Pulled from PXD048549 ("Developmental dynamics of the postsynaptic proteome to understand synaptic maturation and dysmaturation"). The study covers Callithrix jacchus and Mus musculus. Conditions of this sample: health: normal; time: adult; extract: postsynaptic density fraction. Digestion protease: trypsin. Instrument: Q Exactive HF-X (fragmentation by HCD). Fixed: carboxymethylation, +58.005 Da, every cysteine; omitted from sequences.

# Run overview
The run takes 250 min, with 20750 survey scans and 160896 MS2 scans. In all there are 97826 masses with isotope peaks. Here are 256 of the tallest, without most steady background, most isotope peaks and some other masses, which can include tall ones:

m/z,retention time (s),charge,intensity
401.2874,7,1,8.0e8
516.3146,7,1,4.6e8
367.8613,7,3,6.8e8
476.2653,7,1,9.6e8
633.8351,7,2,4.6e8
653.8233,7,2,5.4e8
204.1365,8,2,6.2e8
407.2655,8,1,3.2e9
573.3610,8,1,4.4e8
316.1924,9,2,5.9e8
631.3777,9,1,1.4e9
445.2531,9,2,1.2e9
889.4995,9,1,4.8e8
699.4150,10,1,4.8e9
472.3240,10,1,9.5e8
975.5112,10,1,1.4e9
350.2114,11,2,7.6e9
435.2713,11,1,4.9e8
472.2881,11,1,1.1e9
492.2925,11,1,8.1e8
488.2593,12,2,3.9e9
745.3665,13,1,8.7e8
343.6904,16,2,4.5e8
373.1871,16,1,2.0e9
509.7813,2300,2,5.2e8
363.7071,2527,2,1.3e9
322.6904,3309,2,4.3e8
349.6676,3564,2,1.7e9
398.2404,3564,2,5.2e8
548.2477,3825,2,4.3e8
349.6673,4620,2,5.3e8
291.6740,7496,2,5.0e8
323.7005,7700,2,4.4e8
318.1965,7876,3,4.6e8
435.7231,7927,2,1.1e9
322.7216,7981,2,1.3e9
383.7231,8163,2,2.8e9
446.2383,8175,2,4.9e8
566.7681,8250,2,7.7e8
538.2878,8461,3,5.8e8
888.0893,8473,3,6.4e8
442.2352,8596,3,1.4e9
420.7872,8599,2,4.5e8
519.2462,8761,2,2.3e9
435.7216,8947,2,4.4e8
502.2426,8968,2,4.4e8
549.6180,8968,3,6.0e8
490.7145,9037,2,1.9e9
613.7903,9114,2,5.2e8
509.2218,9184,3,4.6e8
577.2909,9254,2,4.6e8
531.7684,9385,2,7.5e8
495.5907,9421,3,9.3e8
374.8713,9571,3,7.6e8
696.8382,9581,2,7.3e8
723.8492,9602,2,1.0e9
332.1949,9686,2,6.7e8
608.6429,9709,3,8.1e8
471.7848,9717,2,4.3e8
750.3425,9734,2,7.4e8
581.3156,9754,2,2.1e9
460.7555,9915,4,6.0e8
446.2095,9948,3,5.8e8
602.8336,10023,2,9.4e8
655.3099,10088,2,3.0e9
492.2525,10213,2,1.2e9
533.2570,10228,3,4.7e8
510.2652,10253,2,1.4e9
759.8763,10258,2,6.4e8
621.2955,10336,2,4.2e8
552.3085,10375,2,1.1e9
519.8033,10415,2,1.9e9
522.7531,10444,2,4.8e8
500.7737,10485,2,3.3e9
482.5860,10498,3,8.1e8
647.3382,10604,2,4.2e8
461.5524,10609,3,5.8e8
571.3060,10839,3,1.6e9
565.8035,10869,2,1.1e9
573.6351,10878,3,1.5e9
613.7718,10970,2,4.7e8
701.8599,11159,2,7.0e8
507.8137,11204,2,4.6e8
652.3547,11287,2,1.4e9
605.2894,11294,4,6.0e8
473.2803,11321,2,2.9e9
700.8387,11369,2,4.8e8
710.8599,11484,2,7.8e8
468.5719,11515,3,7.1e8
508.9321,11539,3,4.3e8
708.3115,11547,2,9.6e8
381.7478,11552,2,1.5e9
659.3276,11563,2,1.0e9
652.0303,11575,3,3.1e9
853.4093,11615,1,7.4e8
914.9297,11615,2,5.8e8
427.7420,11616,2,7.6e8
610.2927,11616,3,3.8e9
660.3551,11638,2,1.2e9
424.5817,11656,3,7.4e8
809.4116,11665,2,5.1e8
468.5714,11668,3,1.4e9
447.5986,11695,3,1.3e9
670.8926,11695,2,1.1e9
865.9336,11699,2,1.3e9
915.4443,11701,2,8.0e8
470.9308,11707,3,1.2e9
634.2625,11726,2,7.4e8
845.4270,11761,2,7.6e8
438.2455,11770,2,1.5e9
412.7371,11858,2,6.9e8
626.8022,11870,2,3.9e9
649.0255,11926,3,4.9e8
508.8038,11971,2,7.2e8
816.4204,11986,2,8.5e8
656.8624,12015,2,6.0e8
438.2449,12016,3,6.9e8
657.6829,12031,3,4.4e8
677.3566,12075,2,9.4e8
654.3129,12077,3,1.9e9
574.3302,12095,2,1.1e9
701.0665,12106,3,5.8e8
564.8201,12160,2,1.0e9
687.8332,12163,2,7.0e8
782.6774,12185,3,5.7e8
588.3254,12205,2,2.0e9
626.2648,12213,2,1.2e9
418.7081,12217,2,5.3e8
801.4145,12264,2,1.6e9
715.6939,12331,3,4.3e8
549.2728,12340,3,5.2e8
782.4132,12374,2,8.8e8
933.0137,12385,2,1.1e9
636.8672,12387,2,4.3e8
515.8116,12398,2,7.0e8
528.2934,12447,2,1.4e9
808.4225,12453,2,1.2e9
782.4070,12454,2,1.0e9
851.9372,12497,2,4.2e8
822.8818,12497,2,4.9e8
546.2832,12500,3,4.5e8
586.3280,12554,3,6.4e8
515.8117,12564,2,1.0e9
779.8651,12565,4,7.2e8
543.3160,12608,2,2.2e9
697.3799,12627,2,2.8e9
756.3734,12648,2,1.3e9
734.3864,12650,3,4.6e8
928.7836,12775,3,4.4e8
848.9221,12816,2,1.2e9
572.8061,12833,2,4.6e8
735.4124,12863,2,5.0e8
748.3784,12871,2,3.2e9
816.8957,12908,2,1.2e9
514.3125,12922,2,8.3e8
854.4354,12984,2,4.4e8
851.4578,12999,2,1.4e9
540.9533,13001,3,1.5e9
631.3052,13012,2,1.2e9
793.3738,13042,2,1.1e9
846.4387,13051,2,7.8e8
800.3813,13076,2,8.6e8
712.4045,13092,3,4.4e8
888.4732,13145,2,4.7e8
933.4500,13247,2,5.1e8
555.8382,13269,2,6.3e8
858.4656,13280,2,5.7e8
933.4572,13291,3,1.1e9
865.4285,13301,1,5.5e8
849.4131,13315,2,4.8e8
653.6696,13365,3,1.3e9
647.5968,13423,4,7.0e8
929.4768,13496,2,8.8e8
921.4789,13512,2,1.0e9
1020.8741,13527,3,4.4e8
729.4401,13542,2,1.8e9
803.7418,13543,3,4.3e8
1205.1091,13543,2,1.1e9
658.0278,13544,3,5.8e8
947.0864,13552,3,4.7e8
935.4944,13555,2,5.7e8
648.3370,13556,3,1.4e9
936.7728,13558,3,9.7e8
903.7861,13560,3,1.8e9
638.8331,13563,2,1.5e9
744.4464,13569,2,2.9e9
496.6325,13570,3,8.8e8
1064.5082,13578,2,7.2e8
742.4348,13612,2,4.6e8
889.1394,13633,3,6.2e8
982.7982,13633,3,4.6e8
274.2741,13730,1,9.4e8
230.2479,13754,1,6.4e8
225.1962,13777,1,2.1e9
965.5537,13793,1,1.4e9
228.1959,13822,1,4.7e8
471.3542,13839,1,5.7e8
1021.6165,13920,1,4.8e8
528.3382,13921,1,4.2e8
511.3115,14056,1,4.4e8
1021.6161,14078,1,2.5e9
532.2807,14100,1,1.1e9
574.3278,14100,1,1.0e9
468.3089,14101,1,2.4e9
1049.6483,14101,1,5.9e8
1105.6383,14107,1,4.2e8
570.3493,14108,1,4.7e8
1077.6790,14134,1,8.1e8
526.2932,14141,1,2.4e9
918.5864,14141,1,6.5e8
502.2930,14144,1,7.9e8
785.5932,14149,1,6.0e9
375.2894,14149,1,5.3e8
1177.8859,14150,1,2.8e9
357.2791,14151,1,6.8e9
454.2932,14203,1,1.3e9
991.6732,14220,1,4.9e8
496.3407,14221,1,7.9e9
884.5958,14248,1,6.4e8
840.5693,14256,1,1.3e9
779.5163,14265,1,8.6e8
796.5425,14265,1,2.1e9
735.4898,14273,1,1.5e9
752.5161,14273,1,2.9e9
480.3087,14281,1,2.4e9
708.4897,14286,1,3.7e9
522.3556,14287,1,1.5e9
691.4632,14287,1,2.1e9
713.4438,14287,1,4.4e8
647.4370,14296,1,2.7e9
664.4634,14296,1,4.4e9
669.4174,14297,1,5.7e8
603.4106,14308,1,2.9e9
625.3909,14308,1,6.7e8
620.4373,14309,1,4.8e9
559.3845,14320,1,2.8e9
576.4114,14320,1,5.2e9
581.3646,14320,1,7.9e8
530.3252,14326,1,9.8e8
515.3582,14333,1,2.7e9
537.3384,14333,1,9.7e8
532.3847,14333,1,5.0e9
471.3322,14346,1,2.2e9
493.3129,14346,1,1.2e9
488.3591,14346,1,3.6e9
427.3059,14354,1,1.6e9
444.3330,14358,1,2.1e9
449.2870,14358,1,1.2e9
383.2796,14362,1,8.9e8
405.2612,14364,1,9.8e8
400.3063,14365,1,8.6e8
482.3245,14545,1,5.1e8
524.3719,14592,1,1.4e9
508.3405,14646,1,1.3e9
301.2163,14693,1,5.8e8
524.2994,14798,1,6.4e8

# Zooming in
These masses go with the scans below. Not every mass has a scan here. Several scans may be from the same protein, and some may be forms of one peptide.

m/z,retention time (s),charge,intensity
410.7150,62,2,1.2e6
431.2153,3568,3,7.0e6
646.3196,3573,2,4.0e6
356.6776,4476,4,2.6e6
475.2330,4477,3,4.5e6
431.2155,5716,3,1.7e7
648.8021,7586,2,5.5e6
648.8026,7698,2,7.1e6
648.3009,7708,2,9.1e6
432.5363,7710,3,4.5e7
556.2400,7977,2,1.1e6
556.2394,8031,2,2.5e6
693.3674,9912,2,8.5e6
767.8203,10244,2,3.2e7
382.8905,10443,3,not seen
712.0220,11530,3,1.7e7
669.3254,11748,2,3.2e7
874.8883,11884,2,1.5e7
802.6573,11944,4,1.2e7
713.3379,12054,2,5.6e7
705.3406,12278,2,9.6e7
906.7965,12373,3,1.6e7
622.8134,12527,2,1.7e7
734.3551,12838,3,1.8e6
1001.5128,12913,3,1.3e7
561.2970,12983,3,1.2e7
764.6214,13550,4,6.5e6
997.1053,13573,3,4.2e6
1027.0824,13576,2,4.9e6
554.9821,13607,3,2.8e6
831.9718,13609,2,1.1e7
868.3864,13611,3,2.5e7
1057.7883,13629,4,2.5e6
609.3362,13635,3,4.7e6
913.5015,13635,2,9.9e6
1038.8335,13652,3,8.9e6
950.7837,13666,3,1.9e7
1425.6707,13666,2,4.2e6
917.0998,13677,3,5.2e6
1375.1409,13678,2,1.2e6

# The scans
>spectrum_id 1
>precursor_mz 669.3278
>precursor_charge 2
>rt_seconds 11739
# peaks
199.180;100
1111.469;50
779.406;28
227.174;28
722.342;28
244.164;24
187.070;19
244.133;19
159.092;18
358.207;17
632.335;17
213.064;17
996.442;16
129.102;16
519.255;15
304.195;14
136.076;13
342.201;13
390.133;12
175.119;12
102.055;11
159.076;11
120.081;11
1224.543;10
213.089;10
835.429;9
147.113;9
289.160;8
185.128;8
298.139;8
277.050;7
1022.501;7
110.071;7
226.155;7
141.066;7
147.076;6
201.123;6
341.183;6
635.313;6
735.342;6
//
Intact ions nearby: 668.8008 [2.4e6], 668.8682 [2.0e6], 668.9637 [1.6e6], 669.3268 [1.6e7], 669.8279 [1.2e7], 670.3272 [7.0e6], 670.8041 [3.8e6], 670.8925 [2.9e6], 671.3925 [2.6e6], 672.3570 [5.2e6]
Ions assigned: 147.113 y1 +K; 244.164 y2 +P; 358.207 y3 +N; 635.313 y5 +NY; 722.342 y6 +S; 835.429 y7 +L; 996.442 y8 +C; 1111.469 y9 +D; 1224.543 y10 +L; 227.174 b2 +IL; 342.201 b3 +D; 129.102 y1-H2O; 226.155 y2-H2O; 341.183 y3-NH3; 199.180 a2; 201.123 LS internal; 277.050 DC internal; 390.133 LDC internal; 136.076 Y immonium
Proposed sequence: ILDCLSNYNPK (confidence 0.99)

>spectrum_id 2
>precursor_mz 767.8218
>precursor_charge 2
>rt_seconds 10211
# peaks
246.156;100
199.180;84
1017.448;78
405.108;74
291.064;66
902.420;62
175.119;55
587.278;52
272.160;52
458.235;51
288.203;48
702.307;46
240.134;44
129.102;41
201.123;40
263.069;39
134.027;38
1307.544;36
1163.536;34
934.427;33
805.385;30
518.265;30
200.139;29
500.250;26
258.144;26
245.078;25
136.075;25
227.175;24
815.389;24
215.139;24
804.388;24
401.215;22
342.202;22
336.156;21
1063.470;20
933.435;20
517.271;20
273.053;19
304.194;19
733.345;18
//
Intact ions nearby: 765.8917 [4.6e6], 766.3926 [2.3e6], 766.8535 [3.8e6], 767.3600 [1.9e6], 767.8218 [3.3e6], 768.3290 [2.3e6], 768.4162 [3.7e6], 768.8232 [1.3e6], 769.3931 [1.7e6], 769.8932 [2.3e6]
Ions assigned: 175.119 y1 +R; 246.156 y2 +A; 458.235 y4 +PD; 587.278 y5 +E; 702.307 y6 +D; 815.389 y7 +L; 902.420 y8 +S; 1017.448 y9 +D; 291.064 b2 +CE; 405.108 b3 +N; 273.053 b2-H2O; 134.027 a1; 263.069 a2; 201.123 SL internal; 245.078 DE internal
Proposed sequence: CENLDSLDEPDAR (confidence 0.99)

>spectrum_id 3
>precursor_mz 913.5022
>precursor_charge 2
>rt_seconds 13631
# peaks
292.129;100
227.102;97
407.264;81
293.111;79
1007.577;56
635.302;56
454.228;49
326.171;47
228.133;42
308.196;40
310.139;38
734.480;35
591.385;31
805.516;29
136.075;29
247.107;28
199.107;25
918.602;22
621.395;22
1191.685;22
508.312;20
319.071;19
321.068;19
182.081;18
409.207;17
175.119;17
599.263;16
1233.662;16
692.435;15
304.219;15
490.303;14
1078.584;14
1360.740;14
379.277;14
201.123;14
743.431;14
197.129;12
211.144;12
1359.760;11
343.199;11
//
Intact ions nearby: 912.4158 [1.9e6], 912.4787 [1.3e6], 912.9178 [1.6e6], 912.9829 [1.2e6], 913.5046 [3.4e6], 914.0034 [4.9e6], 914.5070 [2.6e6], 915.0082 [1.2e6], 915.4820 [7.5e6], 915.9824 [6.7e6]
Ions assigned: 182.081 y1 +Y; 310.139 y2 +Q; 409.207 y3 +V; 635.302 y5 +PE; 591.385 b6; 692.435 b7 +T; 805.516 b8 +L; 918.602 b9 +L; 292.129 y2-H2O; 293.111 y2-NH3; 308.196 PPL internal; 326.171 PEV internal; 407.264 PPLV internal; 454.228 PEVQ internal; 508.312 PPLVT internal; 621.395 PPLVTL internal; 136.075 Y immonium
Proposed sequence: LAPPLVTLLSGEPEVQY (confidence 0.99)

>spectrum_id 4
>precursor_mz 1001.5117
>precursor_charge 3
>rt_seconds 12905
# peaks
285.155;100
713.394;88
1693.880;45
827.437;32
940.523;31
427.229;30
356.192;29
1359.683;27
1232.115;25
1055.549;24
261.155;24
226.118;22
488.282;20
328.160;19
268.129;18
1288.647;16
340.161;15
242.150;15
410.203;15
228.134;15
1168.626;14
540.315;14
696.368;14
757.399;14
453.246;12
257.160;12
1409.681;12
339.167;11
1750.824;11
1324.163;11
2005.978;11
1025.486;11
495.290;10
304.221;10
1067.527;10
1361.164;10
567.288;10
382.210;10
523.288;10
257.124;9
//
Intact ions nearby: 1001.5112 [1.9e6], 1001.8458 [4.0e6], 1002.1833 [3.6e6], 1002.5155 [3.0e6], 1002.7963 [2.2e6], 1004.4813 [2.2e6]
Ions assigned: 261.155 y2 +NK; 488.282 y4 +NI; 713.394 y6 +PQ; 827.437 y7 +N; 940.523 y8 +L; 1055.549 y9 +D; 1168.626 y10 +L; 1693.880 y15; 1067.527 y19++; 1232.115 y22++ +SEI; 1288.647 y23++ +L; 1324.163 y24++ +A; 1359.683 y25++ +A; 285.155 b3 +NAV; 356.192 b4 +A; 427.229 b5 +A; 540.315 b6 +L; 696.368 y6-NH3; 268.129 b3-NH3; 339.167 b4-NH3; 410.203 b5-NH3; 523.288 b6-NH3; 257.160 a3; 226.118 PQ internal; 228.134 NL internal; 242.150 AVA internal; 340.161 NPQ internal; 453.246 LNPQ internal; 567.288 PQNIN internal
Proposed sequence: NAVAALSEISESHPNSNLLDLNPQNINK (confidence 0.90)

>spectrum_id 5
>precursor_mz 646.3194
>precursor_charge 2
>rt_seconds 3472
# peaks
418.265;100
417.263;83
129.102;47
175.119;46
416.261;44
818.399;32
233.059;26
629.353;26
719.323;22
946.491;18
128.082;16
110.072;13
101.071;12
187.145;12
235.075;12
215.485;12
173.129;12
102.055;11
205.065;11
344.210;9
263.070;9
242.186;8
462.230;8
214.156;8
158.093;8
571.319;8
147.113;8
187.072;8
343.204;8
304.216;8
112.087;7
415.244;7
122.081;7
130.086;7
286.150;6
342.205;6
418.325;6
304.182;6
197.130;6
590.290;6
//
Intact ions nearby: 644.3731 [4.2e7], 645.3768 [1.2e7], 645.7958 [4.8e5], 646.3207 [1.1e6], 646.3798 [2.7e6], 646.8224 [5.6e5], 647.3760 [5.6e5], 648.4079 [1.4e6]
Ions assigned: 175.119 y1 +R; 462.230 y4 +SAE; 590.290 y5 +Q; 818.399 y7 +VE; 946.491 y8 +K; 233.059 b2 +CA; 158.093 y1-NH3; 286.150 y2-H2O; 205.065 a2; 101.071 Q immonium; 102.055 E immonium; 112.087 R-NH3 immonium
Proposed sequence: CAIKVEQSAER (confidence 0.99)

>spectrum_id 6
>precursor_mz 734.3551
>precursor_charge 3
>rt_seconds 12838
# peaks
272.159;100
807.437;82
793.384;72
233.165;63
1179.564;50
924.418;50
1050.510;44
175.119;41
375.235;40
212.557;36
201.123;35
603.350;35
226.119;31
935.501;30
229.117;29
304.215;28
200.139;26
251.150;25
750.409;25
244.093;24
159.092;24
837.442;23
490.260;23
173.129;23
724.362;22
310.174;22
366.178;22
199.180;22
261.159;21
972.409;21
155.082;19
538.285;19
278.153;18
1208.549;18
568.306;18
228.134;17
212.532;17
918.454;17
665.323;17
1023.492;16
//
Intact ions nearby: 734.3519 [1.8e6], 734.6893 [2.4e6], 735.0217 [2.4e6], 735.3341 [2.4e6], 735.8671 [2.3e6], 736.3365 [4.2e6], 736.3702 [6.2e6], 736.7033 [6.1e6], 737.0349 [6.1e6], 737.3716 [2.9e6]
Ions assigned: 175.119 y1 +R; 375.235 y3 +SL; 490.260 y4 +D; 603.350 y5 +L; 750.409 y6 +F; 807.437 y7 +G; 935.501 y8 +Q; 1050.510 y9 +D; 1179.564 y10 +E; 918.454 y16++; 251.150 b2 +LH; 366.178 b3 +D
Proposed sequence: LHDINAQMVEDQGFLDSLR (confidence 0.90)

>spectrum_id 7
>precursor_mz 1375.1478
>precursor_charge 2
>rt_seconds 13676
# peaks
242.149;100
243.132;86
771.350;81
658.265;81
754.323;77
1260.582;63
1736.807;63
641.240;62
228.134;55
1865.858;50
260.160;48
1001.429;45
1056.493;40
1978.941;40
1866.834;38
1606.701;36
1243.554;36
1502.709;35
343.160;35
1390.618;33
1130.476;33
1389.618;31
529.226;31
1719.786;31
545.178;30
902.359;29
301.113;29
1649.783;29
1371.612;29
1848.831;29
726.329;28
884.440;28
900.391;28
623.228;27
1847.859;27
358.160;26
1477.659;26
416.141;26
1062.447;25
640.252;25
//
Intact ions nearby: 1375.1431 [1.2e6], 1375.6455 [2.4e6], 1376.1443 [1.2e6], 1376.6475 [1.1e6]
Ions assigned: 260.160 y2 +QL; 1056.493 y9; 1260.582 y11 +GF; 1389.618 y12 +E; 1502.709 y13 +L; 1649.783 y14 +F; 1736.807 y15 +S; 1865.858 y16 +E; 1978.941 y17 +L; 343.160 b3 +IDN; 529.226 b5 +AD; 658.265 b6 +E; 771.350 b7 +L; 884.440 b8 +L; 242.149 y2-H2O; 243.132 y2-NH3; 1243.554 y11-NH3; 1371.612 y12-H2O; 1719.786 y15-NH3; 1847.859 y16-H2O; 1848.831 y16-NH3; 640.252 b6-H2O; 641.240 b6-NH3; 754.323 b7-NH3; 228.134 QV internal; 301.113 DNA internal; 358.160 DEL internal; 416.141 DNAD internal; 1390.618 y12 iso1
Proposed sequence: IDNADELLESFLEGFHDESTQVQL (confidence 0.98)

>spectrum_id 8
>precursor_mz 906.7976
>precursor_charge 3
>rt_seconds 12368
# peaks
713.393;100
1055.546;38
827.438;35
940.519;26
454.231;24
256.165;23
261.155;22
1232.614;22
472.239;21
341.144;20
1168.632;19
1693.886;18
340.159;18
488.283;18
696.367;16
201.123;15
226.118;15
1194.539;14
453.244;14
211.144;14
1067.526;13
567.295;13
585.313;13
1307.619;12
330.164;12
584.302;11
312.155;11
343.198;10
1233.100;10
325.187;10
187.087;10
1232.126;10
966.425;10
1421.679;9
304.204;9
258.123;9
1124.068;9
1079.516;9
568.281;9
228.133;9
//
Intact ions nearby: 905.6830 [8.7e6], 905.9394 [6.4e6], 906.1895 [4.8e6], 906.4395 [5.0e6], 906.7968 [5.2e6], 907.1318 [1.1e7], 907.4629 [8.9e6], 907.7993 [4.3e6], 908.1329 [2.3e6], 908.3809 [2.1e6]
Relative to scan 4, this peptide measures about 284.14 Da lighter. Shared peaks include scan 4's y4, y6, y7, y8, y9, y10, y15 and y19++. Shifted by that mass: scan 4's b6 to 256.165 (b3 here).
Ions assigned: 261.155 y2 +NK; 488.283 y4 +NI; 713.393 y6 +PQ; 827.438 y7 +N; 940.519 y8 +L; 1055.546 y9 +D; 1168.632 y10 +L; 1693.886 y15; 1067.526 y19++; 1124.068 y20++ +I; 256.165 b3 +AAL; 343.198 b4 +S; 472.239 b5 +E; 696.367 y6-NH3; 325.187 b4-H2O; 454.231 b5-H2O; 201.123 LS internal; 226.118 PQ internal; 228.133 NL internal; 312.155 LSE-H2O internal; 330.164 LSE internal; 340.159 NPQ internal; 453.244 LNPQ internal
Proposed sequence: AALSEISESHPNSNLLDLNPQNINK (confidence 0.99)

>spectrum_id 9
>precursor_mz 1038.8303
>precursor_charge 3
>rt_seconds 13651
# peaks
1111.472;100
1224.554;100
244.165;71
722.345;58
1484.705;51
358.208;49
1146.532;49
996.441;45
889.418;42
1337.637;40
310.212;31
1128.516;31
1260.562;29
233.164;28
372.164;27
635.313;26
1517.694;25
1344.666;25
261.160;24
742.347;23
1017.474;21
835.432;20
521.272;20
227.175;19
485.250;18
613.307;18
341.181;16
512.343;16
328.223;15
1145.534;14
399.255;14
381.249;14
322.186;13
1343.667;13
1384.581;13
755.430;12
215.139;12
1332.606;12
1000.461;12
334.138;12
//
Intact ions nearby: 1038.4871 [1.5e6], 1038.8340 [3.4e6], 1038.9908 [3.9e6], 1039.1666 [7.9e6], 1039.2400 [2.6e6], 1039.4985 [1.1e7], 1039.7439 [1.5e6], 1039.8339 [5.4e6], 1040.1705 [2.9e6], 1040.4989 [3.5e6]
Relative to scan 1, the neutral mass is about 1776.83 Da heavier. The peaks in common include that scan's y2, y3, y5, y6, y7, y8, y9 and y10.
Ions assigned: 244.165 y2 +PK; 358.208 y3 +N; 521.272 y4 +Y; 635.313 y5 +N; 722.345 y6 +S; 835.432 y7 +L; 996.441 y8 +C; 1111.472 y9 +D; 1224.554 y10 +L; 1337.637 y11 +I; 1484.705 y12 +F; 227.175 b2 +LL; 328.223 b3 +T; 399.255 b4 +A; 512.343 b5 +L; 755.430 b7 +NE; 1146.532 b10 +CTE; 1332.606 b11 +W; 1517.694 b13 +GQ; 341.181 y3-NH3; 310.212 b3-H2O; 381.249 b4-H2O; 1000.461 b9-NH3; 1128.516 b10-H2O; 233.164 IF-CO internal; 261.160 IF internal; 372.164 WGQ internal
Proposed sequence: LLTALNECTEWGQIFILDCLSNYNPK (confidence 0.99)
Probably co-isolated: LTIVDTPGFGDAVNNTECWKPVAEYIDQQFEQYFR/4 at m/z 1038.74, with 215.139 b2; 322.186 y2; 485.250 y3; 613.307 y4; 742.347 y5; 889.418 y6; 1017.474 y7; 1145.534 y8; 1260.562 y9

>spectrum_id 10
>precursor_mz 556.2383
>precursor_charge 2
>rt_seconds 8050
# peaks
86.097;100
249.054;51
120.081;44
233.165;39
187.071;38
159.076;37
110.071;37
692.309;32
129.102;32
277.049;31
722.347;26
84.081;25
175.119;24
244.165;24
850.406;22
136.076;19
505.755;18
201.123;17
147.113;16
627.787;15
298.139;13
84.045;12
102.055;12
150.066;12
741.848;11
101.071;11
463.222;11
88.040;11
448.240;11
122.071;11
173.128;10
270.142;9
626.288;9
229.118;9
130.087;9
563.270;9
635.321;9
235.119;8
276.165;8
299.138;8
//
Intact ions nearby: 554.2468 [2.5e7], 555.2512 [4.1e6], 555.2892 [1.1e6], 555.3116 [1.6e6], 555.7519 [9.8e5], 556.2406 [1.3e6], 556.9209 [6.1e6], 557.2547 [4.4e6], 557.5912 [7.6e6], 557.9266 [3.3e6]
Relative to scan 1, the neutral mass is about 226.18 Da lighter. Recurring here: scan 1's y1, y2, y5 and y6.
Ions assigned: 147.113 y1 +K; 244.165 y2 +P; 635.321 y5 +NYN; 722.347 y6 +S; 277.049 b2 +DC; 129.102 y1-H2O; 130.087 y1-NH3; 88.040 a1; 249.054 a2; 84.081 K-NH3 immonium; 86.097 L/I immonium; 136.076 Y immonium
Proposed sequence: DCLSNYNPK (confidence 0.99)

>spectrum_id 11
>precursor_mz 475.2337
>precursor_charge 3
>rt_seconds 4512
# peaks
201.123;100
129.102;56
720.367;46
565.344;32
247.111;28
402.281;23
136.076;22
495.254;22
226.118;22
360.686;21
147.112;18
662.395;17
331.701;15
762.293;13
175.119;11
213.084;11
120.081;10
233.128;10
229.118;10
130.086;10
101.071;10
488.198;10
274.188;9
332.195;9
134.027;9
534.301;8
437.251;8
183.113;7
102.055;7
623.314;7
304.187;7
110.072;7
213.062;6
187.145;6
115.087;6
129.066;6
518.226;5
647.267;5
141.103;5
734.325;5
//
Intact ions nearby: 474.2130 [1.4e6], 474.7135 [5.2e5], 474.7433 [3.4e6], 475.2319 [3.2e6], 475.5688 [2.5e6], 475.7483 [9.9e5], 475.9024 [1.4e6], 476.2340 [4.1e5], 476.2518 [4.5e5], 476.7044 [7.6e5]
Ions assigned: 147.112 y1 +K; 402.281 y3 +VR; 565.344 y4 +Y; 662.395 y5 +P; 331.701 y5++; 518.226 b4; 647.267 b5 +E; 762.293 b6 +D; 129.102 y1-H2O; 130.086 y1-NH3; 134.027 a1; 247.111 a2; 488.198 KDED internal; 102.055 E immonium; 136.076 Y immonium
Proposed sequence: CLKDEDPYVRK (confidence 0.99)

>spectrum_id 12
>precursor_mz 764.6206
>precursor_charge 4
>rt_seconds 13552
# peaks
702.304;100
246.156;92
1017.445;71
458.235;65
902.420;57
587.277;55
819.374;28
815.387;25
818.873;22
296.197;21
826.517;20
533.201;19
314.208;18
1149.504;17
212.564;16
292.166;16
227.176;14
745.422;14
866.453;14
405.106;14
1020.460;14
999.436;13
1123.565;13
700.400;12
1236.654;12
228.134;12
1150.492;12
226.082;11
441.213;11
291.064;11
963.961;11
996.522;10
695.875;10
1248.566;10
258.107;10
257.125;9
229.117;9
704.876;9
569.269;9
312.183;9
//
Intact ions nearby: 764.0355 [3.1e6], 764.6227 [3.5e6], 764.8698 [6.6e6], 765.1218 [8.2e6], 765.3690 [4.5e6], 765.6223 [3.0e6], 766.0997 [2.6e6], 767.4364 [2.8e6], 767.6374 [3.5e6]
Against scan 2, this peptide measures about 1520.82 Da heavier. Shared peaks include that scan's y2, y4, y5, y6, y7, y8 and y9.
Ions assigned: 246.156 y2 +AR; 458.235 y4 +PD; 587.277 y5 +E; 702.304 y6 +D; 815.387 y7 +L; 902.420 y8 +S; 1017.445 y9 +D; 292.166 b2 +KY; 1236.654 b10; 704.876 b12++ +AT; 441.213 y4-NH3; 569.269 y5-H2O; 999.436 y9-H2O; 695.875 b12-H2O++; 227.176 II internal; 228.134 NL internal; 229.117 LD internal; 291.064 CE internal; 296.197 SII-H2O internal; 314.208 SII internal; 405.106 CEN internal
Proposed sequence: KYPNKYESIIATLCENLDSLDEPDAR (confidence 0.90)

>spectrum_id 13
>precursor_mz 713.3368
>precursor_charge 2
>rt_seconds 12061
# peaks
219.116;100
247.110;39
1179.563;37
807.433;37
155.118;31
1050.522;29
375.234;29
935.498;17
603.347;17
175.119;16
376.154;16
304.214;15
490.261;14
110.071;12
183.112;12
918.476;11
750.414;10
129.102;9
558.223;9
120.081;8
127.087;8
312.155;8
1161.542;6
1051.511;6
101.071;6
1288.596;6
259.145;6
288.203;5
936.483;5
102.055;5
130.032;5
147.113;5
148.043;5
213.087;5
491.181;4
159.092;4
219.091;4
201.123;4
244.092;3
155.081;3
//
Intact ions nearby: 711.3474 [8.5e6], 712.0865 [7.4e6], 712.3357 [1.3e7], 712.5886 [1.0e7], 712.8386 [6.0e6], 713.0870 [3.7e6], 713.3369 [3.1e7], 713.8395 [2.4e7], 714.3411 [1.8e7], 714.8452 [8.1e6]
Relative to scan 6, this peptide measures about 775.38 Da lighter. The peaks in common include that scan's y3, y4, y5, y6, y7, y8, y9 and y10.
Ions assigned: 175.119 y1 +R; 288.203 y2 +L; 375.234 y3 +S; 490.261 y4 +D; 603.347 y5 +L; 750.414 y6 +F; 807.433 y7 +G; 935.498 y8 +Q; 1050.522 y9 +D; 1179.563 y10 +E; 247.110 b2 +M(ox)V; 376.154 b3 +E; 491.181 b4 +D; 918.476 y8-NH3; 1161.542 y10-H2O; 183.112 b2-CH4SO; 312.155 b3-CH4SO; 219.116 a2; 201.123 SL internal; 244.092 DQ internal; 101.071 Q immonium; 102.055 E immonium; 120.081 F immonium
Proposed sequence: M(ox)VEDQGFLDSLR (confidence 0.99)

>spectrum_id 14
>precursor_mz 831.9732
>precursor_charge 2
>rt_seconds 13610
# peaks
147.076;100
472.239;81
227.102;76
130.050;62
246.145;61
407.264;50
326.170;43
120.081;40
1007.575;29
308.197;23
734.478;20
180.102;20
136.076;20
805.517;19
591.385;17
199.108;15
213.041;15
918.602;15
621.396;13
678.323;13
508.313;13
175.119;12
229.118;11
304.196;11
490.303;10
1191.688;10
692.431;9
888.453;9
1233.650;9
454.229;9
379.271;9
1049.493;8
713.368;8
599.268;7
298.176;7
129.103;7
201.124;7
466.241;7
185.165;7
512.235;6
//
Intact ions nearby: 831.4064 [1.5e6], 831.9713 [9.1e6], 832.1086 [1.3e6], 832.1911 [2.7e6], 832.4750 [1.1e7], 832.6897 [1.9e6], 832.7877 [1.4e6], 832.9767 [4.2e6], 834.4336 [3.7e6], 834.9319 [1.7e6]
Compared with scan 3, the neutral mass is about 163.06 Da lighter. Recurring here: scan 3's b6, b7, b8 and b9. Shifted by that mass: scan 3's y2 to 147.076 (y1 here), y3 to 246.145 (y2 here), y5 to 472.239 (y4 here).
Ions assigned: 147.076 y1 +Q; 246.145 y2 +V; 472.239 y4 +PE; 591.385 b6; 692.431 b7 +T; 805.517 b8 +L; 918.602 b9 +L; 1191.688 b12 +SGE; 130.050 y1-NH3; 229.118 y2-NH3; 454.229 y4-H2O; 199.108 EP-CO internal; 201.124 VT internal; 227.102 EP internal; 308.197 PPL internal; 326.170 PEV internal; 407.264 PPLV internal; 508.313 PPLVT internal; 621.396 PPLVTL internal
Proposed sequence: LAPPLVTLLSGEPEVQ (confidence 0.90)

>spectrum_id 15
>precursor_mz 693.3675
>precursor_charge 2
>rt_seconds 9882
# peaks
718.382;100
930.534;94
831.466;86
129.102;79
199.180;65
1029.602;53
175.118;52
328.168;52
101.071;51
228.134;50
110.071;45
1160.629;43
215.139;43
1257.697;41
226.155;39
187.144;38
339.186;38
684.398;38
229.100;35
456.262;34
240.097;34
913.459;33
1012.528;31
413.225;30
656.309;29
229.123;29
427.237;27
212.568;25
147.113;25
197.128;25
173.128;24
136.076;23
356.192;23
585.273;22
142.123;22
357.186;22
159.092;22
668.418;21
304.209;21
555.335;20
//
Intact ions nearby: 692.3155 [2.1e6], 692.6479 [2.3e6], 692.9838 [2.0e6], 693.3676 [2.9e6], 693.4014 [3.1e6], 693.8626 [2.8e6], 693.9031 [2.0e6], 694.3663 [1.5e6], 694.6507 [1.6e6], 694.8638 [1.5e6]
Ions assigned: 226.155 b2 +KP; 913.459 b8; 1012.528 b9 +V; 228.134 y2-H2O; 229.123 y2-NH3; 356.192 y3-H2O; 101.071 Q immonium
Proposed sequence: KPSETQELVQQV (confidence 0.70)

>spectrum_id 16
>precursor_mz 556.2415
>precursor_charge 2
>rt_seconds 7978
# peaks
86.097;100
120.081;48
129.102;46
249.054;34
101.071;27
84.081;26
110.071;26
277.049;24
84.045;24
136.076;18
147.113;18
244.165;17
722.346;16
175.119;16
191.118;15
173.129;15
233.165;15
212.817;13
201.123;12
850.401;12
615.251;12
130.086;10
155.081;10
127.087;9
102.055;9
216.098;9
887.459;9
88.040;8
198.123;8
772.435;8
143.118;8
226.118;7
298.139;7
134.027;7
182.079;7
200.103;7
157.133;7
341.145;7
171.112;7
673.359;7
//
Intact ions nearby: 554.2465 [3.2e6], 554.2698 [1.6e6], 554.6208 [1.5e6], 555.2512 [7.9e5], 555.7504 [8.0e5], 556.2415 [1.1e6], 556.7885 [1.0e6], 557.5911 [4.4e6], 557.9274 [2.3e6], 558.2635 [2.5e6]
The same precursor as scan 10. The peaks in common include scan 10's b2, y1, y2 and y6.
Ions assigned: 147.113 y1 +K; 244.165 y2 +P; 722.346 y6; 277.049 b2 +DC; 129.102 y1-H2O; 130.086 y1-NH3; 88.040 a1; 249.054 a2; 84.081 K-NH3 immonium; 86.097 L/I immonium; 136.076 Y immonium
Proposed sequence: DCLSNYNPK (confidence 0.99)

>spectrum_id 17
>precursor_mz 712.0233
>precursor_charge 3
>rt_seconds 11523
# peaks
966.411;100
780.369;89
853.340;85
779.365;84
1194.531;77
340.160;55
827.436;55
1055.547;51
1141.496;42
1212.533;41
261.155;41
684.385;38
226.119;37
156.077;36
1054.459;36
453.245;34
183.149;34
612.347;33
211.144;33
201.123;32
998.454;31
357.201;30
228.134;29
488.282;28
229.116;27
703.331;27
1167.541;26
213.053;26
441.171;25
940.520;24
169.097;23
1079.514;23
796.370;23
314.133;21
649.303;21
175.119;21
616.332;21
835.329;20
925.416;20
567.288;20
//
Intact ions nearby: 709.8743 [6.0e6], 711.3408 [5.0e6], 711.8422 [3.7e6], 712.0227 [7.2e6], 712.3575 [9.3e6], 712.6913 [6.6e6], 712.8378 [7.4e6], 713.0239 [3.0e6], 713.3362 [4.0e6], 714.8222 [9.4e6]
Against scan 8, the neutral mass is about 584.32 Da lighter. The peaks in common include that scan's y2, y4, y7, y8 and y9.
Ions assigned: 261.155 y2 +NK; 488.282 y4 +NI; 616.332 y5 +Q; 357.201 y6++ +P; 827.436 y7 +N; 940.520 y8 +L; 1055.547 y9 +D; 441.171 b4; 853.340 b8; 1079.514 b10 +LL; 1194.531 b11 +D; 835.329 b8-H2O; 340.160 NPQ internal; 453.245 LNPQ internal; 567.288 PQNIN internal
Proposed sequence: SESHPNSNLLDLNPQNINK (confidence 0.99)

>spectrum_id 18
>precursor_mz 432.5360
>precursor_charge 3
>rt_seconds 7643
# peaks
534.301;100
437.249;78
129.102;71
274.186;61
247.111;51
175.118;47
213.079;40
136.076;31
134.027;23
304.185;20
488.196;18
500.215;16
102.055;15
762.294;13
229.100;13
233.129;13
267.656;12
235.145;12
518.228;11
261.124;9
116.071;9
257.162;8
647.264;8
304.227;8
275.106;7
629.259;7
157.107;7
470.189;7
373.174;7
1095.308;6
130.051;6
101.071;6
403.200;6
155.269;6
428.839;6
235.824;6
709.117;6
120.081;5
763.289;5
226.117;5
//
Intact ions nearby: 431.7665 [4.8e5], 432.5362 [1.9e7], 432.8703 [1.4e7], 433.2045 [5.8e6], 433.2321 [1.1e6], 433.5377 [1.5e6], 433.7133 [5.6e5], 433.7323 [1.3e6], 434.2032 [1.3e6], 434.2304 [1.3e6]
Compared with scan 11, this peptide measures about 128.09 Da lighter. Recurring here: scan 11's b4, b5 and b6. Shifted by that mass, divided by the ion's charge: that scan's y3 to 274.186 (y2 here), y4 to 437.249 (y3 here), y5 to 534.301 (y4 here), y5++ to 267.656 (y4++ here).
Ions assigned: 175.118 y1 +R; 274.186 y2 +V; 437.249 y3 +Y; 534.301 y4 +P; 267.656 y4++; 275.106 b2 +CL; 403.200 b3 +K; 518.228 b4 +D; 647.264 b5 +E; 762.294 b6 +D; 157.107 y1-H2O; 257.162 y2-NH3; 500.215 b4-H2O; 629.259 b5-H2O; 134.027 a1; 247.111 a2; 233.129 PY-CO internal; 261.124 PY internal; 373.174 KDE internal; 488.196 KDED internal; 102.055 E immonium; 136.076 Y immonium
Proposed sequence: CLKDEDPYVR (confidence 0.99)

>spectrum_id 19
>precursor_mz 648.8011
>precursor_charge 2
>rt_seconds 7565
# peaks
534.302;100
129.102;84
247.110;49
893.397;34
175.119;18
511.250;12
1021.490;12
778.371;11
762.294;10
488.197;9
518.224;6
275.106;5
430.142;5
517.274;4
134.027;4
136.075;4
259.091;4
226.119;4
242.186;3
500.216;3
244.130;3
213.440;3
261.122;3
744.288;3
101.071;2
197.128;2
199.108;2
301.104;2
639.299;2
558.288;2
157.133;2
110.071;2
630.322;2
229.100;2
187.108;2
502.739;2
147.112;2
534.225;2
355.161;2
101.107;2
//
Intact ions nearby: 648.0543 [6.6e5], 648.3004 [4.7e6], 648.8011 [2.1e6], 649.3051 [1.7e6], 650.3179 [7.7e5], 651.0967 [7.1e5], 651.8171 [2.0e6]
Ions assigned: 175.119 y1 +R; 534.302 y4 +PYV; 778.371 y6 +ED; 893.397 y7 +D; 1021.490 y8 +K; 511.250 y8++; 275.106 b2 +CL; 518.224 b4 +KD; 762.294 b6 +ED; 517.274 y4-NH3; 502.739 y8-NH3++; 500.216 b4-H2O; 744.288 b6-H2O; 134.027 a1; 247.110 a2; 639.299 p-H2O++; 242.186 LK internal; 244.130 KD internal; 261.122 PY internal; 488.197 KDED internal; 101.107 K immonium; 136.075 Y immonium
Proposed sequence: CLKDEDPYVR at M+1 (confidence 0.99)

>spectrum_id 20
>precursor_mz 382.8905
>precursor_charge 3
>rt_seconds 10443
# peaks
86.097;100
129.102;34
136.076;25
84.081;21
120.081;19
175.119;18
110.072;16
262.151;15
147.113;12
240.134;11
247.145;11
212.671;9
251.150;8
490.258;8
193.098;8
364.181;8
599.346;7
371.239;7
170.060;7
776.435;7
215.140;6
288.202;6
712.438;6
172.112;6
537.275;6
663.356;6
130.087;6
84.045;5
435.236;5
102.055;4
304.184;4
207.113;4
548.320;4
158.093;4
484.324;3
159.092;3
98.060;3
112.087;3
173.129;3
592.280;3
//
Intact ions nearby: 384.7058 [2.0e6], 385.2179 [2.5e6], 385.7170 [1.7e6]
Ions assigned: 175.119 y1 +R; 288.202 y2 +I; 435.236 y3 +M(ox); 548.320 y4 +I; 663.356 y5 +D; 776.435 y6 +L; 599.346 b5; 712.438 b6 +I; 158.093 y1-NH3; 371.239 y3-CH4SO; 484.324 y4-CH4SO; 215.140 a2; 84.045 E-H2O immonium; 84.081 K-NH3 immonium; 86.097 L/I immonium; 102.055 E immonium; 112.087 R-NH3 immonium
Proposed sequence: LEKLDIM(ox)IR (confidence 0.99)

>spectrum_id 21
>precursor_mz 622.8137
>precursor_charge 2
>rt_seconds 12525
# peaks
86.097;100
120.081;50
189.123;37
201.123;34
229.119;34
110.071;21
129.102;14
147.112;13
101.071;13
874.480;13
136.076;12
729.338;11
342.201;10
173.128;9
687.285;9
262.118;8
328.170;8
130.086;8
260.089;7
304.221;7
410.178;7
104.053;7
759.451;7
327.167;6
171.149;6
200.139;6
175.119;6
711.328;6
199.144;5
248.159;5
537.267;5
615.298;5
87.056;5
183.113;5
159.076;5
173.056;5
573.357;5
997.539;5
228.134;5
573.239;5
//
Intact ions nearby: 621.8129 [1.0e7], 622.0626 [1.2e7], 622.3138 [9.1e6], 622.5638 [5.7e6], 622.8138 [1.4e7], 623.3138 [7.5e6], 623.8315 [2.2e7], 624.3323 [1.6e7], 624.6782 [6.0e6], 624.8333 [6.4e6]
Ions assigned: 189.123 y2 +VA; 229.119 b2 +DL; 342.201 b3 +I; 615.298 b6 +ADS; 729.338 b7 +N; 711.328 b7-H2O; 201.123 a2; 171.149 VV-CO internal; 199.144 VV internal; 328.170 PMV internal; 86.097 L/I immonium; 87.056 N immonium; 104.053 M immonium
Proposed sequence: DLIADSNPMVVA (confidence 0.80)

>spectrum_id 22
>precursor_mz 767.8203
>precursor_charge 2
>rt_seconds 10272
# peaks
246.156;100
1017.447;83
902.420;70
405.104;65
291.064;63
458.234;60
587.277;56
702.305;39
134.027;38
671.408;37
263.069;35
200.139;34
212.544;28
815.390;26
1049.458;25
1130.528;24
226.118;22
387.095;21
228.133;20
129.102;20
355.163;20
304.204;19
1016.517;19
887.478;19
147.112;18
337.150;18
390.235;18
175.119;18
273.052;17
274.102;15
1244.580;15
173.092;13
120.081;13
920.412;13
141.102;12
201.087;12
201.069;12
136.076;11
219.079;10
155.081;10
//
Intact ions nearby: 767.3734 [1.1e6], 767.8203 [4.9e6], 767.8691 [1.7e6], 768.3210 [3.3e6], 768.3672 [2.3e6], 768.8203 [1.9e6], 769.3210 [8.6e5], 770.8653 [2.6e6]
The same precursor as scan 2. Recurring here: scan 2's y1, y2, y4, y5, y6, y7, y8 and y9.
Ions assigned: 175.119 y1 +R; 246.156 y2 +A; 458.234 y4 +PD; 587.277 y5 +E; 702.305 y6 +D; 815.390 y7 +L; 902.420 y8 +S; 1017.447 y9 +D; 1130.528 y10 +L; 1244.580 y11 +N; 291.064 b2 +CE; 405.104 b3 +N; 273.052 b2-H2O; 387.095 b3-H2O; 134.027 a1; 263.069 a2; 200.139 NL-CO internal; 228.133 NL internal
Proposed sequence: CENLDSLDEPDAR (confidence 0.99)

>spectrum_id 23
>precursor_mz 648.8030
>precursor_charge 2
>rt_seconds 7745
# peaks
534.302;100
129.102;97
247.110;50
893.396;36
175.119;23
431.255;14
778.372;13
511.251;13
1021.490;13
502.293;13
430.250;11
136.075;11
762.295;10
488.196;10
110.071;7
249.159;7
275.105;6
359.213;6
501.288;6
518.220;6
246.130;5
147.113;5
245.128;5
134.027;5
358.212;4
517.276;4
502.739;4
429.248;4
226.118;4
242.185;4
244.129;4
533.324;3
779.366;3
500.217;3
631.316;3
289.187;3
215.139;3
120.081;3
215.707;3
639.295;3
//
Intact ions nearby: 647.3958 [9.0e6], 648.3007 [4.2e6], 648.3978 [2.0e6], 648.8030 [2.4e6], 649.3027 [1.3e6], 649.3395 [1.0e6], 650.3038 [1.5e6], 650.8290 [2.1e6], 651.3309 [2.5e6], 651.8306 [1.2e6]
Ions assigned: 175.119 y1 +R; 534.302 y4 +PYV; 778.372 y6 +ED; 893.396 y7 +D; 1021.490 y8 +K; 511.251 y8++; 275.105 b2 +CL; 762.295 b6; 517.276 y4-NH3; 631.316 y5-H2O; 502.739 y8-NH3++; 500.217 b4-H2O; 134.027 a1; 247.110 a2; 639.295 p-H2O++; 242.185 LK internal; 244.129 KD internal; 488.196 KDED internal; 136.075 Y immonium
Proposed sequence: CLKDEDPYVR at M+1 (confidence 0.99)

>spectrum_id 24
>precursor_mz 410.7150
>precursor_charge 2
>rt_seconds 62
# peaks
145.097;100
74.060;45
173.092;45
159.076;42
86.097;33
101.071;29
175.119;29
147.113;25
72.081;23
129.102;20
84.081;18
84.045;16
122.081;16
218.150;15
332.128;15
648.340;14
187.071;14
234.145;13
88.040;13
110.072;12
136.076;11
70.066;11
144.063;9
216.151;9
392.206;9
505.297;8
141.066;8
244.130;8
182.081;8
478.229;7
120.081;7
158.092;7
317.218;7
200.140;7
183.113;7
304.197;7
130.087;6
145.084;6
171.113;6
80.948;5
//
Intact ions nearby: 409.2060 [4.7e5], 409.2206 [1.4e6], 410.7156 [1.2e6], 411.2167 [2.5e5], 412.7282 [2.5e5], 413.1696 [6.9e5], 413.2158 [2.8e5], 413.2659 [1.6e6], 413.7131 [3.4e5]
Ions assigned: 147.113 y1 +K; 218.150 y2 +A; 317.218 y3 +V; 478.229 y4 +C; 648.340 y6 +AV; 173.092 b2 +TA; 244.130 b3 +A; 129.102 y1-H2O; 130.087 y1-NH3; 200.140 y2-H2O; 74.060 a1; 145.097 a2; 171.113 AV internal; 332.128 AVC internal; 72.081 V immonium; 84.081 K-NH3 immonium
Proposed sequence: TAAVCVAK (confidence 0.99)

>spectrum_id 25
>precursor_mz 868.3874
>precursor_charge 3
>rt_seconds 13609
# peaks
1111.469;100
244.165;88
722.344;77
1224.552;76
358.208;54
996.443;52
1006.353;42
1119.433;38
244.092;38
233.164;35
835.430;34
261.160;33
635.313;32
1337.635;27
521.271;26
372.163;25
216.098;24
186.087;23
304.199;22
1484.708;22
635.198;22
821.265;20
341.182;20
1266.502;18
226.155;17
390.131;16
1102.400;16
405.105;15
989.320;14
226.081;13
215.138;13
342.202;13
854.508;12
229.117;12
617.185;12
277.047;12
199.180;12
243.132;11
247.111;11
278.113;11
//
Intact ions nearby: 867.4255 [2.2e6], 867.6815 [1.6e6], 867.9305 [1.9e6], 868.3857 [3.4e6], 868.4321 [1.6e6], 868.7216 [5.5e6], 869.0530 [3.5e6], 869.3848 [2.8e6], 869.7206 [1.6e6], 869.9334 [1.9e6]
Relative to scan 9, the neutral mass is about 511.33 Da lighter. Shared peaks include scan 9's y5, y6, y7, y8, y9, y10, y11 and y12. Moved by the same mass: that scan's b10 to 635.198 (b5 here), b13 to 1006.353 (b8 here).
Ions assigned: 244.165 y2 +PK; 358.208 y3 +N; 521.271 y4 +Y; 635.313 y5 +N; 722.344 y6 +S; 835.430 y7 +L; 996.443 y8 +C; 1111.469 y9 +D; 1224.552 y10 +L; 1337.635 y11 +I; 1484.708 y12 +F; 244.092 b2 +NE; 405.105 b3 +C; 635.198 b5 +TE; 1006.353 b8 +WGQ; 1119.433 b9 +I; 1266.502 b10 +F; 226.155 y2-H2O; 341.182 y3-NH3; 226.081 b2-H2O; 617.185 b5-H2O; 989.320 b8-NH3; 1102.400 b9-NH3; 216.098 a2; 186.087 GQ internal; 229.117 LD internal; 233.164 IF-CO internal; 261.160 IF internal; 277.047 DC internal; 278.113 NY internal; 342.202 ILD internal; 372.163 WGQ internal; 390.131 LDC internal
Proposed sequence: NECTEWGQIFILDCLSNYNPK (confidence 0.99)

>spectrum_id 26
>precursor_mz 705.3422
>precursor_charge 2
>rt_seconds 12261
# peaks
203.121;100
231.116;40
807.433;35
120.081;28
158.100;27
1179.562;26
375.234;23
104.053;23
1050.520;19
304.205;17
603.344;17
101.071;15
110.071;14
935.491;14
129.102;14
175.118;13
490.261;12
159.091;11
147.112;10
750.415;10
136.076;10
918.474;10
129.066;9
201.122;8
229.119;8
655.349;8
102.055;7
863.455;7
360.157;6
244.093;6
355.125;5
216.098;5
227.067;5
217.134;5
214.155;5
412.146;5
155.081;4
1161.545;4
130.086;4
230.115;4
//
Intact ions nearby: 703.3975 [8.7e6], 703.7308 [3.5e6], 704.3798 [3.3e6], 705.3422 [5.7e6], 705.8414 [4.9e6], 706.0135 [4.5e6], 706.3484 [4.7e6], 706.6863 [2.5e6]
Compared with scan 13, this peptide measures about 15.99 Da lighter. Recurring here: that scan's y3, y4, y5, y6, y7, y8, y9 and y10. Shifted by that mass: that scan's b2 to 231.116, b3 to 360.157.
Ions assigned: 175.118 y1 +R; 375.234 y3 +SL; 490.261 y4 +D; 603.344 y5 +L; 750.415 y6 +F; 807.433 y7 +G; 935.491 y8 +Q; 1050.520 y9 +D; 1179.562 y10 +E; 231.116 b2 +MV; 360.157 b3 +E; 918.474 y8-NH3; 1161.545 y10-H2O; 203.121 a2; 201.122 SL internal; 216.098 DQ-CO internal; 229.119 VE internal; 244.093 DQ internal; 101.071 Q immonium; 102.055 E immonium; 104.053 M immonium; 120.081 F immonium
Proposed sequence: MVEDQGFLDSLR (confidence 0.99)

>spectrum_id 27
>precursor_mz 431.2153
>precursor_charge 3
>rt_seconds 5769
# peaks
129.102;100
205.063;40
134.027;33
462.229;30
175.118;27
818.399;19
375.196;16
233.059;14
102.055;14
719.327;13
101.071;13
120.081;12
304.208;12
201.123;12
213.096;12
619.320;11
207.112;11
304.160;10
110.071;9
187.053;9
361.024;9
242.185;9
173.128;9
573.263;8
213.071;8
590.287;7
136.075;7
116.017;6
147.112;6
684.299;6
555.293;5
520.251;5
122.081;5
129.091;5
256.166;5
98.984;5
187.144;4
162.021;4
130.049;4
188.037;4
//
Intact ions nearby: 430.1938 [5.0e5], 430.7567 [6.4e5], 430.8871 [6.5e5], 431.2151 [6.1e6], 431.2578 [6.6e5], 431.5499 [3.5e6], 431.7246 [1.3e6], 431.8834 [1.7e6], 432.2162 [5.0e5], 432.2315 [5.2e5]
Same neutral mass as scan 5, at another charge, but 38 min later. The peaks in common include scan 5's b2, y1, y4, y5 and y7.
Ions assigned: 175.118 y1 +R; 304.160 y2 +E; 375.196 y3 +A; 462.229 y4 +S; 590.287 y5 +Q; 719.327 y6 +E; 818.399 y7 +V; 233.059 b2 +CA; 573.263 y5-NH3; 555.293 b5-H2O; 134.027 a1; 205.063 a2; 242.185 IK internal; 101.071 Q immonium; 102.055 E immonium
Proposed sequence: CAIKVEQSAER (confidence 0.99)

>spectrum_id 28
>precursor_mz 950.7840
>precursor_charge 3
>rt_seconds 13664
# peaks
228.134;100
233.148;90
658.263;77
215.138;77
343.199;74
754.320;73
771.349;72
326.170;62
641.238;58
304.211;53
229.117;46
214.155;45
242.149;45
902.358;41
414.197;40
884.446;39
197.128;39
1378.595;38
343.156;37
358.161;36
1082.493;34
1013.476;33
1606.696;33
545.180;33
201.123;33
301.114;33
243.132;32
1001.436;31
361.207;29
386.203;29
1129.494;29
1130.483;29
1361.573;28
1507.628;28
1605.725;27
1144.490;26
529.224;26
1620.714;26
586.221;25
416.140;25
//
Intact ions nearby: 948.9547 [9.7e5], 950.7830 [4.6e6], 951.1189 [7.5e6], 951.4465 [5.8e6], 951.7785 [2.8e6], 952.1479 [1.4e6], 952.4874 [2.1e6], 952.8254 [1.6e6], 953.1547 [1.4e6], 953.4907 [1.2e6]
Compared with scan 7, this peptide measures about 101.05 Da heavier. Recurring here: scan 7's b3, b5, b6 and b7. Shifted by that mass: that scan's y2 to 361.207 (y3 here).
Ions assigned: 233.148 y2 +LT; 361.207 y3 +Q; 229.117 b2 +ID; 343.156 b3 +N; 414.197 b4 +A; 529.224 b5 +D; 658.263 b6 +E; 771.349 b7 +L; 1013.476 b9 +LE; 215.138 y2-H2O; 343.199 y3-H2O; 641.238 b6-NH3; 754.320 b7-NH3; 1082.493 b10-H2O; 201.123 a2; 386.203 a4; 214.155 QL-CO internal; 228.134 QV internal; 242.149 QL internal; 243.132 EL internal; 301.114 DNA internal; 358.161 DEL internal; 416.140 DNAD internal
Proposed sequence: IDNADELLESFLEGFHDESTQVQLT (confidence 0.90)

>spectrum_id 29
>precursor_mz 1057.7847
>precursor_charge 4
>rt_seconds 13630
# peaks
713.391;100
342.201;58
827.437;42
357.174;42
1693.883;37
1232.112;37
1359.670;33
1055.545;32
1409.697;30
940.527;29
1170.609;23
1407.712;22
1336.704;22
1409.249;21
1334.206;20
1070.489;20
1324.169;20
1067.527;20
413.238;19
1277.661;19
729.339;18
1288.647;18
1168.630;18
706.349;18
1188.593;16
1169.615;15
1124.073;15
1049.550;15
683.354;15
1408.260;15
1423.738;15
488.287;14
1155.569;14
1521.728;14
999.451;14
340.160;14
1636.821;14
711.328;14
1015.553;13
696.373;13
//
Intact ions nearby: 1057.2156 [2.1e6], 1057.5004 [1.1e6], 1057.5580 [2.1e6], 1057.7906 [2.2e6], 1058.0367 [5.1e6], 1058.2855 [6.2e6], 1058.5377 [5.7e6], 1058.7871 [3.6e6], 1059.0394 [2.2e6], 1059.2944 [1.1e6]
Against scan 4, the neutral mass is about 1225.60 Da heavier. Recurring here: that scan's y8, y9, y10, y15, y19++, y22++, y23++ and y24++.
Ions assigned: 488.287 y4; 713.391 y6 +PQ; 827.437 y7 +N; 940.527 y8 +L; 1055.545 y9 +D; 1168.630 y10 +L; 1693.883 y15; 1067.527 y19++; 1124.073 y20++ +I; 1188.593 y21++ +E; 1232.112 y22++ +S; 1288.647 y23++ +L; 1324.169 y24++ +A; 342.201 b3 +DLI; 413.238 b4 +A; 729.339 b7 +DSN; 1155.569 b11; 696.373 y6-NH3; 711.328 b7-H2O; 1521.728 b30-H2O++; 340.160 NPQ internal
Proposed sequence: DLIADSNPMVVANAVAALSEISESHPNSNLLDLNPQNINK (confidence 0.90)

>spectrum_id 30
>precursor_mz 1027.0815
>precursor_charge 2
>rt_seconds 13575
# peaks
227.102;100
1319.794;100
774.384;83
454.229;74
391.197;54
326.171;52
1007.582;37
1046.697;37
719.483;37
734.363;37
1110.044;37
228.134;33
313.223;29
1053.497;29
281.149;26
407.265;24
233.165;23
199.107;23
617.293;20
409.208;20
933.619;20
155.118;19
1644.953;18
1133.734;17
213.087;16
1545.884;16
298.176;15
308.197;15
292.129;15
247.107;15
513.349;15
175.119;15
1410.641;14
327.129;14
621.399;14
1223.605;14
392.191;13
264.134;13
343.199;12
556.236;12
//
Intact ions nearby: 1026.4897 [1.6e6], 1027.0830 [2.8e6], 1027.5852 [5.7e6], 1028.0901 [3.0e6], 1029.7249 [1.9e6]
Ions assigned: 281.149 y2 +YV; 409.208 y3 +Q; 734.363 y6 +PEV; 313.223 b3 +KLA; 719.483 b7; 933.619 b9 +TL; 1046.697 b10 +L; 1133.734 b11 +S; 1319.794 b13 +GE; 1545.884 b15 +PE; 1644.953 b16 +V; 391.197 y3-H2O; 308.197 PPL internal; 326.171 PEV internal; 407.265 PPLV internal; 454.229 PEVQ internal; 617.293 PEVQY internal; 621.399 PPLVTL internal
Proposed sequence: KLAPPLVTLLSGEPEVQYV (confidence 0.99)

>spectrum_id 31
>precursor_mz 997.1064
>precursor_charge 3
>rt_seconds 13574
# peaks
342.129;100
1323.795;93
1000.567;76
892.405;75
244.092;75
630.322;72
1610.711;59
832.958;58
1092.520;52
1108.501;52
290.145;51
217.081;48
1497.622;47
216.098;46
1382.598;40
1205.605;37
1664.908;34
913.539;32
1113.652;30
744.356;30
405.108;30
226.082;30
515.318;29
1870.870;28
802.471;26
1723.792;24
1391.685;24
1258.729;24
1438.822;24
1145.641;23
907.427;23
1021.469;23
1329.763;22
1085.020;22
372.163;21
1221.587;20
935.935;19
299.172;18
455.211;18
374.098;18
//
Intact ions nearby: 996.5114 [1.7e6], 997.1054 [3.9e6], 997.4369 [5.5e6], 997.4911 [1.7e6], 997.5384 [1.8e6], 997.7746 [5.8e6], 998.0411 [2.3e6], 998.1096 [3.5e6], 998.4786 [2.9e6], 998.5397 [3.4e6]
Compared with scan 25, this peptide measures about 386.16 Da heavier. Shared peaks include that scan's b2 and b3. Shifted by that mass: that scan's y2 to 630.322 (y5 here), y3 to 744.356 (y6 here), y4 to 907.427 (y7 here), y5 to 1021.469 (y8 here), y6 to 1108.501 (y9 here).
Ions assigned: 290.145 y2 +DR; 630.322 y5 +PKD; 744.356 y6 +N; 907.427 y7 +Y; 1021.469 y8 +N; 1108.501 y9 +S; 1221.587 y10 +L; 1382.598 y11 +C; 1497.622 y12 +D; 1610.711 y13 +L; 1723.792 y14 +I; 1870.870 y15 +F; 935.935 y15++; 1085.020 y18++ +GQI; 244.092 b2 +NE; 405.108 b3 +C; 226.082 b2-H2O; 216.098 a2; 299.172 GQI internal; 372.163 WGQ internal
Proposed sequence: NECTEWGQIFILDCLSNYNPKDDR (confidence 0.99)

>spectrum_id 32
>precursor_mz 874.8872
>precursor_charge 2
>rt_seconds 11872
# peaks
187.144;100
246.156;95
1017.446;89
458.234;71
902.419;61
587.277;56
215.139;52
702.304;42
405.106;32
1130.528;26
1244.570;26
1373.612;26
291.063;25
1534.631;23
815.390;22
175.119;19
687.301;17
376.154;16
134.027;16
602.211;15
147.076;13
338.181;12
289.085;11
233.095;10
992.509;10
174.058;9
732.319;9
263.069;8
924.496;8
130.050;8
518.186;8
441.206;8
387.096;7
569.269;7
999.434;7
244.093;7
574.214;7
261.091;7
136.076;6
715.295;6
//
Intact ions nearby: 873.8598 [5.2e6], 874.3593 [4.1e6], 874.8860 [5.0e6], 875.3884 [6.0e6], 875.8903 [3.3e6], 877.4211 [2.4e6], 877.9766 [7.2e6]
Compared with scan 2, this peptide measures about 214.13 Da heavier. Recurring here: that scan's y1, y2, y4, y5, y6, y7, y8 and y9.
Ions assigned: 175.119 y1 +R; 246.156 y2 +A; 458.234 y4 +PD; 587.277 y5 +E; 702.304 y6 +D; 815.390 y7 +L; 902.419 y8 +S; 1017.446 y9 +D; 1130.528 y10 +L; 1244.570 y11 +N; 1373.612 y12 +E; 1534.631 y13 +C; 215.139 b2 +TL; 376.154 b3 +C; 732.319 b6 +ENL; 441.206 y4-NH3; 569.269 y5-H2O; 999.434 y9-H2O; 602.211 b5-NH3; 715.295 b6-NH3; 187.144 a2; 244.093 EN internal; 263.069 CE-CO internal; 291.063 CE internal; 387.096 CEN-H2O internal; 405.106 CEN internal
Proposed sequence: TLCENLDSLDEPDAR (confidence 0.99)

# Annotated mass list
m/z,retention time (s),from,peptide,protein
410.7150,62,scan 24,TAAVCVAK,Ap2b1 (or a close relative)
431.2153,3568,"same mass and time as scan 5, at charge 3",CAIKVEQSAER,Ap2b1 (or a close relative)
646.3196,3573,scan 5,CAIKVEQSAER,Ap2b1 (or a close relative)
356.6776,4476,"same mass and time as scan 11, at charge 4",CLKDEDPYVRK,Ap2b1 (or a close relative)
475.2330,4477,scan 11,CLKDEDPYVRK,Ap2b1 (or a close relative)
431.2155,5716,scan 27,CAIKVEQSAER,Ap2b1 (or a close relative)
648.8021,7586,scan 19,CLKDEDPYVR at M+1,Ap2b1 (or a close relative)
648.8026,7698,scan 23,CLKDEDPYVR at M+1,Ap2b1 (or a close relative)
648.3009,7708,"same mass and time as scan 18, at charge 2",CLKDEDPYVR,Ap2b1 (or a close relative)
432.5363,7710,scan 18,CLKDEDPYVR,Ap2b1 (or a close relative)
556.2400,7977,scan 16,DCLSNYNPK,Ap2b1
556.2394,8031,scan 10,DCLSNYNPK,Ap2b1
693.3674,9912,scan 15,KPSETQELVQQV (uncertain),"Ap2b1, if the peptide is right"
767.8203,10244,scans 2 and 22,CENLDSLDEPDAR,Ap2b1
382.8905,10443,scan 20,LEKLDIM(ox)IR,Ap2b1 (or a close relative)
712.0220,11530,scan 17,SESHPNSNLLDLNPQNINK,Ap2b1
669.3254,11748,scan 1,ILDCLSNYNPK,Ap2b1
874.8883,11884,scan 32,TLCENLDSLDEPDAR,Ap2b1
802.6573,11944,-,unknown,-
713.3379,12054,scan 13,M(ox)VEDQGFLDSLR,Ap2b1
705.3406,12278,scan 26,MVEDQGFLDSLR,Ap2b1
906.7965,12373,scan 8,AALSEISESHPNSNLLDLNPQNINK,Ap2b1
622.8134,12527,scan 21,DLIADSNPMVVA (uncertain),"Ap2b1, if the peptide is right"
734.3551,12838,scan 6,LHDINAQMVEDQGFLDSLR,Ap2b1
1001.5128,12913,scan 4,NAVAALSEISESHPNSNLLDLNPQNINK,Ap2b1
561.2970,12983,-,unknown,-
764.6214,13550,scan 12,KYPNKYESIIATLCENLDSLDEPDAR,Ap2b1
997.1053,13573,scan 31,NECTEWGQIFILDCLSNYNPKDDR,Ap2b1
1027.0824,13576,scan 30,KLAPPLVTLLSGEPEVQYV,Ap2b1
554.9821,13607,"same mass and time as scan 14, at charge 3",LAPPLVTLLSGEPEVQ,Ap2b1
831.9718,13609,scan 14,LAPPLVTLLSGEPEVQ,Ap2b1
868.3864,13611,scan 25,NECTEWGQIFILDCLSNYNPK,Ap2b1
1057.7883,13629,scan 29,DLIADSNPMVVANAVAALSEISESHPNSNLLDLNPQNINK,Ap2b1
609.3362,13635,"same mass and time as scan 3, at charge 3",LAPPLVTLLSGEPEVQY,Ap2b1
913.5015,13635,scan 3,LAPPLVTLLSGEPEVQY,Ap2b1
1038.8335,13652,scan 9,LLTALNECTEWGQIFILDCLSNYNPK,Ap2b1
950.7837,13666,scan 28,IDNADELLESFLEGFHDESTQVQLT,Ap2b1
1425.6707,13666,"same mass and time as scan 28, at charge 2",IDNADELLESFLEGFHDESTQVQLT,Ap2b1
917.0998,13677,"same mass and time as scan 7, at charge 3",IDNADELLESFLEGFHDESTQVQL,Ap2b1 (or a close relative)
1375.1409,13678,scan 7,IDNADELLESFLEGFHDESTQVQL,Ap2b1 (or a close relative)

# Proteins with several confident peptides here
- Scans 1, 2, 3, 4, 5, 6, 7, 8, 9, 10, 11, 12, 13, 14, 16, 17, 18, 19, 20, 22, 23, 24, 25, 26, 27, 28, 29, 30, 31 and 32: 24 peptides of AP-2 complex subunit beta (Ap2b1, Q9DBG3, Mus musculus). These scans cover residues 129-235, 283-301, 336-344, 380-390, 420-445 and 459-483 of its 937 residues. 6 of the peptides could also come from a close relative. Scans 15 and 21 may belong here too.